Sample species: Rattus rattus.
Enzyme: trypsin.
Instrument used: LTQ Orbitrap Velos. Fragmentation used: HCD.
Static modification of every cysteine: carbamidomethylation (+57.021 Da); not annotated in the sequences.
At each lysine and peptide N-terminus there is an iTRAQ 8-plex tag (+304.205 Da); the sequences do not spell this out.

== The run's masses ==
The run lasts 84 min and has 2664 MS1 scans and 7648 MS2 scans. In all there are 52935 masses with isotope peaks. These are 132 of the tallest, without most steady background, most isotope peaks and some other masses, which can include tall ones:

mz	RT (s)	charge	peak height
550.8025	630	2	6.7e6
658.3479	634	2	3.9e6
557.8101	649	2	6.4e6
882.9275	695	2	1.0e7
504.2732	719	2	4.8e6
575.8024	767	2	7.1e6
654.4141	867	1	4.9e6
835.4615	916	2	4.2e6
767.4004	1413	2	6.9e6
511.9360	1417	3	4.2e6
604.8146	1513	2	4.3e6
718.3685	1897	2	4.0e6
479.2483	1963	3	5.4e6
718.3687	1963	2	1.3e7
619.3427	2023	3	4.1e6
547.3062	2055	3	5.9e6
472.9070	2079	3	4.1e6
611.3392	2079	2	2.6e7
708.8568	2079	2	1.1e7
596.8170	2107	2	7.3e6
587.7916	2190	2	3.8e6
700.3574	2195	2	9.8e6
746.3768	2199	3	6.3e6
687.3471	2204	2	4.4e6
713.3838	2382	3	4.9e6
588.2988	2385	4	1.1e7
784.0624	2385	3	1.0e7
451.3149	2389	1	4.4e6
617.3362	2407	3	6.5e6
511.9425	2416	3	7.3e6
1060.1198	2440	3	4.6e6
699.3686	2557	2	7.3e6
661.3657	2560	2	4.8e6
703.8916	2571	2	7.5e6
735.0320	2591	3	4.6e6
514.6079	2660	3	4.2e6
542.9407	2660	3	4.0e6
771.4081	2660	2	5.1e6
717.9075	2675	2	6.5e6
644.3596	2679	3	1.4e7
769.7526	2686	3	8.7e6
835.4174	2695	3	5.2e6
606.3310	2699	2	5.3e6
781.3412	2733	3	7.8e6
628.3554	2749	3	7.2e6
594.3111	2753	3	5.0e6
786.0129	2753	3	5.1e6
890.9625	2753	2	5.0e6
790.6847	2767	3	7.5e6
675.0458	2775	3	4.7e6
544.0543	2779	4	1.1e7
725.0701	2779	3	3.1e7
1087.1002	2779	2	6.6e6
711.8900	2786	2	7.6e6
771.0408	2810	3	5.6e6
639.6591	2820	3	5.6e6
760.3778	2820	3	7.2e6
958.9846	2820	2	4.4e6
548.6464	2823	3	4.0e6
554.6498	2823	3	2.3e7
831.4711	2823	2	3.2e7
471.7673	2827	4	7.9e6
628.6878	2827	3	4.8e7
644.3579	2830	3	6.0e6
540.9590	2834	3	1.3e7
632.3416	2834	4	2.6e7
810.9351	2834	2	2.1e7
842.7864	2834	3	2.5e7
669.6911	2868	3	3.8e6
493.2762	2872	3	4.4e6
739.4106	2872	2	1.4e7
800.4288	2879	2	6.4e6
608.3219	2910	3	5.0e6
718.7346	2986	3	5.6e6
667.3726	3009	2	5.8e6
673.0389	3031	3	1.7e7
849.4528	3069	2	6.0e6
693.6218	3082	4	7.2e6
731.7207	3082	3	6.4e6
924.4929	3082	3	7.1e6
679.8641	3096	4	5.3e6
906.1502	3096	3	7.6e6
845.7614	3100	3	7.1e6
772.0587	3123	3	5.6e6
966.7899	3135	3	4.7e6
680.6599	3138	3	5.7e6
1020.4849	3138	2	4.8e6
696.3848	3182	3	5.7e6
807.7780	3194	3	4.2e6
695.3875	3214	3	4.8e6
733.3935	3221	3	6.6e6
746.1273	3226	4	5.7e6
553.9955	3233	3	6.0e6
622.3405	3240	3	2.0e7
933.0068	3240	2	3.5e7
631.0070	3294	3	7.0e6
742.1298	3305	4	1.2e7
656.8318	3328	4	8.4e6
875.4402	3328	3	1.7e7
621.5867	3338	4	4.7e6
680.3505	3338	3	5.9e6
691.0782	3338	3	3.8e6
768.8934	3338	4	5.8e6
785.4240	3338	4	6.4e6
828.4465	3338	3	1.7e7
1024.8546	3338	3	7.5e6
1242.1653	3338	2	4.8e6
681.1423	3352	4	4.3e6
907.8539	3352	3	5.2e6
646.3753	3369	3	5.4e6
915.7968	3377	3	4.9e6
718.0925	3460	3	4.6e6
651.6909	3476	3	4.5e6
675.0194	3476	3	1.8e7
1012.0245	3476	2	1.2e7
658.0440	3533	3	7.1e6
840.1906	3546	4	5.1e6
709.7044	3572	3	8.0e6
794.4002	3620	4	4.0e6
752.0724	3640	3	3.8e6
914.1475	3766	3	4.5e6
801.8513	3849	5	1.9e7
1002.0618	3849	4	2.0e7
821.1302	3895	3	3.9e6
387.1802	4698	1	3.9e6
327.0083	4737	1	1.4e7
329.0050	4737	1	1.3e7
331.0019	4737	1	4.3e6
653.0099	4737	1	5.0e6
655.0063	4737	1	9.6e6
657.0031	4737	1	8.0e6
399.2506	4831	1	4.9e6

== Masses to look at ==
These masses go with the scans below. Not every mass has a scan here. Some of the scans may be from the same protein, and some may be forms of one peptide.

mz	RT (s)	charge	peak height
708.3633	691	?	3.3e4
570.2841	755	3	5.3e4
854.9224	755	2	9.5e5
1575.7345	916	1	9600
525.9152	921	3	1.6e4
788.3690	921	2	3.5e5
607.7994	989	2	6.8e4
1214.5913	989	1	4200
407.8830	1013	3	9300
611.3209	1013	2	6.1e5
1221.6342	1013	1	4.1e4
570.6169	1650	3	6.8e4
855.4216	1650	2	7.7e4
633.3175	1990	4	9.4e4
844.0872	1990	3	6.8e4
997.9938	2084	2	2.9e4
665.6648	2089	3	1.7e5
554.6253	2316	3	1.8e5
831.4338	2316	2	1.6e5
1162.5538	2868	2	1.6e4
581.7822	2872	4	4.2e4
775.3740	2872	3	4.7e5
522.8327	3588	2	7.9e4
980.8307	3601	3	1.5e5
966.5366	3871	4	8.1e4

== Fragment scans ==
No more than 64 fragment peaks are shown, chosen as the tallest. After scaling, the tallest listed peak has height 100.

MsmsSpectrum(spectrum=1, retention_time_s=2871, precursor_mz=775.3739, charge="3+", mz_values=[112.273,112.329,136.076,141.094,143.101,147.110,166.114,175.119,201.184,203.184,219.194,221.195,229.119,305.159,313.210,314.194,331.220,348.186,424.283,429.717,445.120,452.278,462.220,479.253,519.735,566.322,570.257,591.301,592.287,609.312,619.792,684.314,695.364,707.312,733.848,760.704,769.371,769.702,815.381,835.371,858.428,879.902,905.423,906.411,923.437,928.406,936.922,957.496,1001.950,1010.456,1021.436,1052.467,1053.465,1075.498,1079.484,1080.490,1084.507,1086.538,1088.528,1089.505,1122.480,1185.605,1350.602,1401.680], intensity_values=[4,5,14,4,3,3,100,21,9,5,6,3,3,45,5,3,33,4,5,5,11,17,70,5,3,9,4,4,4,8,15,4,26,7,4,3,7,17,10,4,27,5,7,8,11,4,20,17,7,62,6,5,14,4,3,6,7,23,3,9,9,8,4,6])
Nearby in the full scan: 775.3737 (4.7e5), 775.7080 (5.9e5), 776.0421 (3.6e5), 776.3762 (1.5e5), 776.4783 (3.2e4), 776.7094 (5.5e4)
Top hit: FNEYVEVTDAQDYDRR [firm, 99%]
Protein: Phosphatase and actin regulator 4 (Phactr4, A0A8I6AQY6, Rattus norvegicus)
Fragment annotation: y1 +R at 175.12, y2 +R at 331.22, y2^2 at 166.11, y4 +YD at 609.31, y4^2 at 305.16, y7 +AQD at 923.44, y7^2 at 462.22, y8^2 +D at 519.74, y9^2 +T at 570.26, y10^2 +V at 619.79, y11^2 +E at 684.31, y12^2 +V at 733.85, y13^2 +Y at 815.38, y14^2 +E at 879.90, y15^2 +N at 936.92, b1 +F at 452.28, b2 +N at 566.32, b3 +E at 695.36, b4 +Y at 858.43, b5 +V at 957.50, b6 +E at 1086.54, b7 +V at 1185.61, b9 +TD at 1401.68, b15^2 at 1075.50, y2-H2O at 313.21, y2-NH3 at 314.19, y4-H2O at 591.30, y4-NH3 at 592.29, y5-NH3 at 707.31, y6-NH3 at 835.37, y7-H2O at 905.42, y7-NH3 at 906.41, y8-NH3 at 1021.44, y9-NH3 at 1122.48, y11-NH3 at 1350.60, y15-NH3^2 at 928.41, a1 at 424.28, parent-H2O^3 at 769.37, parent-NH3^3 at 769.70, internal-VE at 229.12, imm(Y) at 136.08

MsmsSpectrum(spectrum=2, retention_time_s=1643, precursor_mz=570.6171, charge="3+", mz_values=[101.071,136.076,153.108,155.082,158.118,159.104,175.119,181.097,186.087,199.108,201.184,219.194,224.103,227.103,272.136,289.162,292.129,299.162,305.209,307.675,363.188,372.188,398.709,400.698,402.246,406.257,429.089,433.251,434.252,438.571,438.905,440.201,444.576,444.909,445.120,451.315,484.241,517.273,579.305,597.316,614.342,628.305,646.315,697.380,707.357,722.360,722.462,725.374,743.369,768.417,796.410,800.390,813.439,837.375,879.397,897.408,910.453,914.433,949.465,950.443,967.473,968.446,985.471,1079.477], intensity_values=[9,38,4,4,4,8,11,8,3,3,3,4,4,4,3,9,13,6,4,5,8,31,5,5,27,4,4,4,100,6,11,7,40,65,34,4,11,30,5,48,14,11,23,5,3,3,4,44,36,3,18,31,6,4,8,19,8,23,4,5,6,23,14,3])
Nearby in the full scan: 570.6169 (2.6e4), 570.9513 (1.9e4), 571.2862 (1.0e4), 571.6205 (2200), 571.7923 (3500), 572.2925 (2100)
Top hit: EYQANGPEDLNR [firm, 99%]
Protein: Destrin (Dstn, Q7M0E3, Rattus norvegicus)
Fragment annotation: y1 +R at 175.12, y2 +N at 289.16, y3 +L at 402.25, y4 +D at 517.27, y5 +E at 646.32, y6 +P at 743.37, y6^2 at 372.19, y7 +G at 800.39, y7^2 at 400.70, y8 +N at 914.43, y9 +A at 985.47, b1 +E at 434.25, b2 +Y at 597.32, b3 +Q at 725.37, b4 +A at 796.41, b5 +N at 910.45, b6 +G at 967.47, y2-NH3 at 272.14, y5-H2O at 628.31, y8-NH3 at 897.41, y9-NH3 at 968.45, b2-H2O at 579.31, b6-H2O at 949.47, b6-NH3 at 950.44, a1 at 406.26, a3 at 697.38, a4 at 768.42, internal-GP at 155.08, internal-AN at 186.09, internal-PE-CO at 199.11, internal-PE at 227.10, internal-YQ at 292.13, imm(Q) at 101.07, imm(Y) at 136.08, whole tag at 305.21

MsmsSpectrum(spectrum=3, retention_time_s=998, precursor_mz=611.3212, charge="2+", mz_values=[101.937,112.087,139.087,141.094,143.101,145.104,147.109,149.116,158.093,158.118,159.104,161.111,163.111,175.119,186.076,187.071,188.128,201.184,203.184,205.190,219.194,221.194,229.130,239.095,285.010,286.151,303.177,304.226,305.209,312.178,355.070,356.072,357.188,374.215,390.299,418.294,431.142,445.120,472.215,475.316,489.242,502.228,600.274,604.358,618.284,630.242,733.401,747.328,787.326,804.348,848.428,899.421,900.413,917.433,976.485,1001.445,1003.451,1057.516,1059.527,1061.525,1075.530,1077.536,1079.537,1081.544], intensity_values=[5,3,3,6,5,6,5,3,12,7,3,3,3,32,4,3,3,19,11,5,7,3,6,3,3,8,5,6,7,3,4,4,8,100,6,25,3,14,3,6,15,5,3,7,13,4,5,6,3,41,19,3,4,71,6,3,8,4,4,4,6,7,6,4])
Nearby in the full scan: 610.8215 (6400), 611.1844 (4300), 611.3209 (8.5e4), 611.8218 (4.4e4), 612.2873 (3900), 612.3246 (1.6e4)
Top hit: LGEEDAGAR [firm, 99%]
Protein: Myosin heavy chain 14 (Myh14, A0A8I6A9A3, Rattus norvegicus)
Fragment annotation: y1 +R at 175.12, y3 +GA at 303.18, y4 +A at 374.22, y5 +D at 489.24, y6 +E at 618.28, y7 +E at 747.33, y8 +G at 804.35, b1 +L at 418.29, b2 +G at 475.32, b3 +E at 604.36, b4 +E at 733.40, b5 +D at 848.43, b7 +AG at 976.49, y1-NH3 at 158.09, y2-NH3 at 229.13, y3-NH3 at 286.15, y4-NH3 at 357.19, y5-NH3 at 472.22, y6-H2O at 600.27, y8-NH3 at 787.33, a1 at 390.30, internal-GE at 187.07, internal-GEED at 431.14, imm(R-NH3) at 112.09, whole tag at 305.21

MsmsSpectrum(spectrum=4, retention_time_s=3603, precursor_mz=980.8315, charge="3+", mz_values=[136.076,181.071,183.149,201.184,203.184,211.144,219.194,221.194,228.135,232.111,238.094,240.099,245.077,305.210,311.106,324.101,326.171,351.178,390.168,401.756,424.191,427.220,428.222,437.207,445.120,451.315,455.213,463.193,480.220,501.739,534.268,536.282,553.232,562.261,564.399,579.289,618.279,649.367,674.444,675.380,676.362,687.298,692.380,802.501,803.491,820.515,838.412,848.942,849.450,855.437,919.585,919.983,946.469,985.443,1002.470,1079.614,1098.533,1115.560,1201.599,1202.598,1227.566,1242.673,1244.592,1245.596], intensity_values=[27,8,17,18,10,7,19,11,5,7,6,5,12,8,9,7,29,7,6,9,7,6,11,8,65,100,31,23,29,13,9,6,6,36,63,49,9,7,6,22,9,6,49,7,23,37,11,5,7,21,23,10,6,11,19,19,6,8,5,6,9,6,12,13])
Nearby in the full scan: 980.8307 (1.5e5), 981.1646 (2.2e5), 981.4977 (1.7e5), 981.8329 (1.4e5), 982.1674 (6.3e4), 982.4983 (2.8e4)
Top hit: no peptide assigned

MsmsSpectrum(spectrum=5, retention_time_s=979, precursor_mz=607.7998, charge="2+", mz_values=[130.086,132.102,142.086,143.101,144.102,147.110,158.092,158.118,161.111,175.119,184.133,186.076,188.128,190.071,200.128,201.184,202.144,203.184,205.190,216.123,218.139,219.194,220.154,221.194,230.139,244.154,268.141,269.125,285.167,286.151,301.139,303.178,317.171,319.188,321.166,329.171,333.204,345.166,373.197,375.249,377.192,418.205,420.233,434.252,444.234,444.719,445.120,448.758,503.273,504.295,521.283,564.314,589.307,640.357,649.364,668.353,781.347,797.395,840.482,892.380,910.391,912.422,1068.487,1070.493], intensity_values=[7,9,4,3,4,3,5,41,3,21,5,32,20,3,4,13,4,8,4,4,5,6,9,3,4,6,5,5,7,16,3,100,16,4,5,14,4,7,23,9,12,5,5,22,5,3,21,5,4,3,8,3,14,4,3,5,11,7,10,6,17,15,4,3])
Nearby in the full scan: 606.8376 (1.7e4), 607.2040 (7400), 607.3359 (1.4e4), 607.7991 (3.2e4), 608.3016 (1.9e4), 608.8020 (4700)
Top hit: ESFEDQR [firm, 99%]
Protein: CWF19 like cell cycle control factor 2 (Cwf19l2, A0ABK0M071, Rattus norvegicus)
Fragment annotation: y1 +R at 175.12, y2 +Q at 303.18, y3 +D at 418.21, y6 +SFE at 781.35, b1 +E at 434.25, b2 +S at 521.28, b3 +F at 668.35, b4 +E at 797.40, b5 +D at 912.42, y1-NH3 at 158.09, y2-H2O at 285.17, y2-NH3 at 286.15, b2-H2O at 503.27, a3 at 640.36

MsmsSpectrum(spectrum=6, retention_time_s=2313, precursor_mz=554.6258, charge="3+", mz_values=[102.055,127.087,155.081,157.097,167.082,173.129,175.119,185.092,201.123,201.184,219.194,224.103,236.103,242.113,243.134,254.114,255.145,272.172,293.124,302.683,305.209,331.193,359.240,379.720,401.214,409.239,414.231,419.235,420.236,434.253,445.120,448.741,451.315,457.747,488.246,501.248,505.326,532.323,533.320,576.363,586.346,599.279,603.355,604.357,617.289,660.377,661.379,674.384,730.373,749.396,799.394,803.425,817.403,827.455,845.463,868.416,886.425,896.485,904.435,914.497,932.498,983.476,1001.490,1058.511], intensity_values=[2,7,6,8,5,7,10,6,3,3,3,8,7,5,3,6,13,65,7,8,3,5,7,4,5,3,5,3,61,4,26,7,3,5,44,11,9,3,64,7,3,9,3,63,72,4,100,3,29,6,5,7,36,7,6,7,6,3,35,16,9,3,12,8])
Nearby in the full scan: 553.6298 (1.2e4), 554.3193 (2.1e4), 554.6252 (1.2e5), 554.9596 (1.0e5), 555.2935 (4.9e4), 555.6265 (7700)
Top hit: DLAGPSSLESEPR [firm, 99%]
Protein: ARFGEF family member 3 (Arfgef3, A0A8I5ZMK5, Rattus norvegicus)
Fragment annotation: y1 +R at 175.12, y2 +P at 272.17, y3 +E at 401.21, y4 +S at 488.25, y5 +E at 617.29, y6 +L at 730.37, y7 +S at 817.40, y8 +S at 904.44, y9 +P at 1001.49, y9^2 at 501.25, y10 +G at 1058.51, b1 +D at 420.24, b2 +L at 533.32, b3 +A at 604.36, b4 +G at 661.38, b6 +PS at 845.46, b7 +S at 932.50, y2-NH3 at 255.15, y5-H2O at 599.28, y7-H2O at 799.39, y8-H2O at 886.43, y9-H2O at 983.48, b3-H2O at 586.35, b6-H2O at 827.46, a2 at 505.33, a3 at 576.36, internal-GP-CO at 127.09, internal-GP at 155.08, internal-PS-CO at 157.10, internal-PS-H2O at 167.08, internal-SL-CO at 173.13, internal-PS at 185.09, internal-SL at 201.12, internal-GPS-H2O at 224.10, internal-GPS at 242.11, internal-LE at 243.13, imm(E) at 102.06, whole tag at 305.21

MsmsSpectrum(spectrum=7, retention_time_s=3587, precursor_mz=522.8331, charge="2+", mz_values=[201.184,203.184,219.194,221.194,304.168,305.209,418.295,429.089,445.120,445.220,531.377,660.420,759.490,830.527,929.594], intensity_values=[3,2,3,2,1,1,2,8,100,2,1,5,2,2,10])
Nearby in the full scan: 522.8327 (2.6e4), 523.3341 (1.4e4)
Top hit: LLEVAVP [firm, 99%]
Protein: Unconventional myosin-Ib (Myo1b, Q05096, Rattus norvegicus)
Fragment annotation: b1 +L at 418.30, b2 +L at 531.38, b3 +E at 660.42, b4 +V at 759.49, b5 +A at 830.53, b6 +V at 929.59, whole tag at 305.21

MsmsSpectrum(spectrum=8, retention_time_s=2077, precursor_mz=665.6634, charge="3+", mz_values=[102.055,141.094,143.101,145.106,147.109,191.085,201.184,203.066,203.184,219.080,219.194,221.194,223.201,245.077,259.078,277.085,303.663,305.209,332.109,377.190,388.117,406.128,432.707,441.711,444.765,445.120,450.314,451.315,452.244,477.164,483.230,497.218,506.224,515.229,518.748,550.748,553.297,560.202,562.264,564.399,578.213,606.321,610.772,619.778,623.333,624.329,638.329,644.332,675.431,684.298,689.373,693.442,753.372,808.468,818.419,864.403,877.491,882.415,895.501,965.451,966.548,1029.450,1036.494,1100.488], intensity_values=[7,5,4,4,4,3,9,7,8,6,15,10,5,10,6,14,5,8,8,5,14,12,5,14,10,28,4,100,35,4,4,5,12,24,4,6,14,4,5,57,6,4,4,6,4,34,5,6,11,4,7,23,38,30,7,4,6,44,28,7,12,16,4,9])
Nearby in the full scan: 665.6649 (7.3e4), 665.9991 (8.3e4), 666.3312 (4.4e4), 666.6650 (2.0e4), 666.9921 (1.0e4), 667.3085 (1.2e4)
Top hit: M[Oxidation]TAEEM[Oxidation]ASDELK [firm, 99%]
Protein: Transcription elongation factor A protein 1 (Tcea1, Q4KLL0, Rattus norvegicus)
Fragment annotation: y1 +K at 451.32, y2 +L at 564.40, y3 +E at 693.44, y4 +D at 808.47, y5 +S at 895.50, b1 +M[Oxidation] at 452.24, b2 +T at 553.30, b3 +A at 624.33, b4 +E at 753.37, b5 +E at 882.42, b6 +M[Oxidation] at 1029.45, b7 +A at 1100.49, y3-H2O at 675.43, y5-H2O at 877.49, b3-H2O at 606.32, b4-CH4SO at 689.37, b5-CH4SO at 818.42, b5-H2O at 864.40, b6-CH4SO at 965.45, b7-CH4SO at 1036.49, parent-CH4SO^3 at 644.33, internal-M[Oxidation]A-CO at 191.09, internal-SD at 203.07, internal-M[Oxidation]A at 219.08, internal-DE at 245.08, internal-EM[Oxidation]-H2O at 259.08, internal-EM[Oxidation] at 277.09, internal-SDE at 332.11, internal-EEM[Oxidation]-H2O at 388.12, internal-EEM[Oxidation] at 406.13, internal-AEEM[Oxidation] at 477.16, imm(E) at 102.06, whole tag at 305.21

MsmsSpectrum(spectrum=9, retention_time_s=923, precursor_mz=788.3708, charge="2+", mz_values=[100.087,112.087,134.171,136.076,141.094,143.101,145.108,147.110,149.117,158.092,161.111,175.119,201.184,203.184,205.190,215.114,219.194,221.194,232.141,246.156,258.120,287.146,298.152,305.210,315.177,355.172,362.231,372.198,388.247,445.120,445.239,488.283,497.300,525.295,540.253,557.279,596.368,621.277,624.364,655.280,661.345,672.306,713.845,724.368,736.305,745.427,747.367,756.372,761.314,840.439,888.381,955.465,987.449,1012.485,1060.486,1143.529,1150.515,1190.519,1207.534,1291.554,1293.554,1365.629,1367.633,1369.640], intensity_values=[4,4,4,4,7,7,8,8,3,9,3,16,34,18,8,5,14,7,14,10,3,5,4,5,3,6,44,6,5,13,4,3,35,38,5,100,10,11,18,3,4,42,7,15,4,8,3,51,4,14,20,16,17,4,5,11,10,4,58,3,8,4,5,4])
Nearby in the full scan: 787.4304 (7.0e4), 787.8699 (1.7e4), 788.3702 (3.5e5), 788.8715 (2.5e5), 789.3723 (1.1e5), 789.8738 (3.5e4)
Top hit: GYVTDDGQGM[Oxidation]GR [firm, 99%]
Protein: Fragile X messenger ribonucleoprotein 1 (Fmr1, Q80WE1, Rattus norvegicus)
Fragment annotation: y1 +R at 175.12, y2 +G at 232.14, y6 at 621.28, y7 +D at 736.31, b1 +G at 362.23, b2 +Y at 525.30, b3 +V at 624.36, b5 +TD at 840.44, b6 +D at 955.47, b7 +G at 1012.49, y1-NH3 at 158.09, y2-NH3 at 215.11, y3-CH4SO at 315.18, y4-CH4SO at 372.20, y6-CH4SO at 557.28, y7-CH4SO at 672.31, y9-CH4SO at 888.38, y10-CH4SO at 987.45, y11-CH4SO at 1150.52, a2 at 497.30, a3 at 596.37, parent-CH4SO^2 at 756.37, imm(R-NH3) at 112.09, imm(Y) at 136.08, whole tag at 305.21

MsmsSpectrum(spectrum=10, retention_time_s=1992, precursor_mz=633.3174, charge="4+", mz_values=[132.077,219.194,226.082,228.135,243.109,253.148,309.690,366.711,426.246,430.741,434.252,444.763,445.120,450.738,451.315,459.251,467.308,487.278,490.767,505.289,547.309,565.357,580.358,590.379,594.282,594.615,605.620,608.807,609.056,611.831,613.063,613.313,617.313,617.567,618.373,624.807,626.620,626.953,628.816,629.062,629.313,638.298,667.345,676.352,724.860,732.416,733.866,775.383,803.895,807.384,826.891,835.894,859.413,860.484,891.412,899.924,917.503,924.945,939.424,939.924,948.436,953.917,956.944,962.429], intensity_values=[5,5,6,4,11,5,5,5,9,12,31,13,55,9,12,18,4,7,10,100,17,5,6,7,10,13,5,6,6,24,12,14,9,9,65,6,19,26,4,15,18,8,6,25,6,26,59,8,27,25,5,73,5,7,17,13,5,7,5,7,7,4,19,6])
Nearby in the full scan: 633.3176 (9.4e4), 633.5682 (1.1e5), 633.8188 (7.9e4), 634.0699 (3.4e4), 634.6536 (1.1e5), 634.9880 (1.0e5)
Top hit: EAINQGM[Oxidation]DEELERDEK [firm, 99%]
Protein: Pyruvate dehydrogenase E1 component subunit beta, mitochondrial (Pdhb, P49432, Rattus norvegicus)
Fragment annotation: y1 +K at 451.32, y2 +E at 580.36, y4^2 +RD at 426.25, y5^2 +E at 490.77, y6^2 +L at 547.31, y7^2 +E at 611.83, y8^2 +E at 676.35, y9^2 +D at 733.87, y10^2 +M[Oxidation] at 807.38, y11^2 +G at 835.89, y12^2 +Q at 899.92, y13^2 +N at 956.94, y13^3 at 638.30, b1 +E at 434.25, b2 +A at 505.29, b3 +I at 618.37, b4 +N at 732.42, b5 +Q at 860.48, b6 +G at 917.50, y8-H2O^2 at 667.35, y9-H2O^2 at 724.86, y10-CH4SO^2 at 775.38, y11-CH4SO^2 at 803.90, y11-H2O^2 at 826.89, y12-NH3^2 at 891.41, y13-CH4SO^2 at 924.95, y13-NH3^2 at 948.44, b2-H2O at 487.28, a3 at 590.38, parent-CH4SO^4 at 617.31, parent-H2O^4 at 628.82, parent-NH3^4 at 629.06, internal-IN at 228.14, internal-NQ at 243.11, parent-CH4SO^4 13C at 617.57, parent-NH3^4 13C at 629.31

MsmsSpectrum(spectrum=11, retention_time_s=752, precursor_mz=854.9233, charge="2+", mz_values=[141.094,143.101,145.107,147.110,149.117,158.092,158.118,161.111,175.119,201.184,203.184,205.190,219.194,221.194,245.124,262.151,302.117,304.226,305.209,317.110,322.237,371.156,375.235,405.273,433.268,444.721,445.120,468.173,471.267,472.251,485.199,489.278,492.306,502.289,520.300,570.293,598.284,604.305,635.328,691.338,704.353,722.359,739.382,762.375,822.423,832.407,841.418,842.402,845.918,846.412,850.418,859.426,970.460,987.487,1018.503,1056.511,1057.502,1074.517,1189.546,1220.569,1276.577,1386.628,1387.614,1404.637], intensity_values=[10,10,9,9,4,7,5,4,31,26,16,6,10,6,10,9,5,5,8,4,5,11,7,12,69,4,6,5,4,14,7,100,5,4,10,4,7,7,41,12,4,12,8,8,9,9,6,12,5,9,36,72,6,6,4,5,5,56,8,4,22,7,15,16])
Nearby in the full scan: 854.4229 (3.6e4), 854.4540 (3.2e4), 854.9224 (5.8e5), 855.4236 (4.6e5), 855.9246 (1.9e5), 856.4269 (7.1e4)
Top hit: QSDSQPASDNLSR [firm, 99%]
Protein: Pleckstrin homology domain containing A1 (Plekha1, A0A8I5ZUX8, Rattus norvegicus)
Fragment annotation: y1 +R at 175.12, y2 +S at 262.15, y3 +L at 375.24, y4 +N at 489.28, y5 +D at 604.31, y6 +S at 691.34, y7 +A at 762.38, y8 +P at 859.43, y9 +Q at 987.49, y10 +S at 1074.52, y11 +D at 1189.55, y12 +S at 1276.58, b1 +Q at 433.27, b2 +S at 520.30, b3 +D at 635.33, b4 +S at 722.36, b5 +Q at 850.42, b7 +PA at 1018.50, b9 +SD at 1220.57, y1-NH3 at 158.09, y2-NH3 at 245.12, y4-H2O at 471.27, y4-NH3 at 472.25, y8-H2O at 841.42, y8-NH3 at 842.40, y9-NH3 at 970.46, y10-H2O at 1056.51, b2-H2O at 502.29, b4-H2O at 704.35, b5-H2O at 832.41, a1 at 405.27, a2 at 492.31, a5 at 822.42, parent-H2O^2 at 845.92, parent-NH3^2 at 846.41, internal-SDN at 317.11, internal-PASD at 371.16, internal-PASDN at 485.20, internal-PASDNL at 598.28, whole tag at 305.21, y10-H2O 13C at 1057.50

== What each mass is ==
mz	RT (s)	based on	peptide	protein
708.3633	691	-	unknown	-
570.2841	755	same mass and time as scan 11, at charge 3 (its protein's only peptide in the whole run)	QSDSQPASDNLSR	Plekha1 (rests on one peptide)
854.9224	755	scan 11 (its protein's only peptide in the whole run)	QSDSQPASDNLSR	Plekha1 (rests on one peptide)
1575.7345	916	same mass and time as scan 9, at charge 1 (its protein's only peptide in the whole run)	GYVTDDGQGM[Oxidation]GR	Fmr1 (rests on one peptide)
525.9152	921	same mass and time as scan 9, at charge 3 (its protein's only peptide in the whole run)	GYVTDDGQGM[Oxidation]GR	Fmr1 (rests on one peptide)
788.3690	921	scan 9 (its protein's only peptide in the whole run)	GYVTDDGQGM[Oxidation]GR	Fmr1 (rests on one peptide)
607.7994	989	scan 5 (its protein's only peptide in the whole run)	ESFEDQR	Cwf19l2 (rests on one peptide)
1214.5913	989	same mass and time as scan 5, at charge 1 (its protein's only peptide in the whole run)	ESFEDQR	Cwf19l2 (rests on one peptide)
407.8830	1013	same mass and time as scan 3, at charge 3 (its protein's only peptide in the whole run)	LGEEDAGAR	Myh14 (rests on one peptide)
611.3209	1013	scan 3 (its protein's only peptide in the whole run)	LGEEDAGAR	Myh14 (rests on one peptide)
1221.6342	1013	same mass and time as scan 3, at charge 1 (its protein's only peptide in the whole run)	LGEEDAGAR	Myh14 (rests on one peptide)
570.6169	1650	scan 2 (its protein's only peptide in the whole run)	EYQANGPEDLNR	Dstn (rests on one peptide)
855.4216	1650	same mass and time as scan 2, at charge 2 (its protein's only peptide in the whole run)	EYQANGPEDLNR	Dstn (rests on one peptide)
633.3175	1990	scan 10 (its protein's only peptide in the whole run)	EAINQGM[Oxidation]DEELERDEK	Pdhb (rests on one peptide)
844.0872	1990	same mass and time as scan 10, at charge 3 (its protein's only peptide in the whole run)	EAINQGM[Oxidation]DEELERDEK	Pdhb (rests on one peptide)
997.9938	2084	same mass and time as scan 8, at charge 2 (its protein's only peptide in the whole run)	M[Oxidation]TAEEM[Oxidation]ASDELK	Tcea1 (rests on one peptide)
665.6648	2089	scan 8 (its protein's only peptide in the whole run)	M[Oxidation]TAEEM[Oxidation]ASDELK	Tcea1 (rests on one peptide)
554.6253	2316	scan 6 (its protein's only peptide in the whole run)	DLAGPSSLESEPR	Arfgef3 (rests on one peptide)
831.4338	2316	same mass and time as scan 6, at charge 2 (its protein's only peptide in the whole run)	DLAGPSSLESEPR	Arfgef3 (rests on one peptide)
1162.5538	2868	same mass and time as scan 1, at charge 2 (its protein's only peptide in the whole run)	FNEYVEVTDAQDYDRR	Phactr4 (rests on one peptide)
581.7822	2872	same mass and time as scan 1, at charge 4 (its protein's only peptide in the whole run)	FNEYVEVTDAQDYDRR	Phactr4 (rests on one peptide)
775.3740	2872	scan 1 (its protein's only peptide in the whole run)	FNEYVEVTDAQDYDRR	Phactr4 (rests on one peptide)
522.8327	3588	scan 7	LLEVAVP	Myo1b
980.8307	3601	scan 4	unknown	-
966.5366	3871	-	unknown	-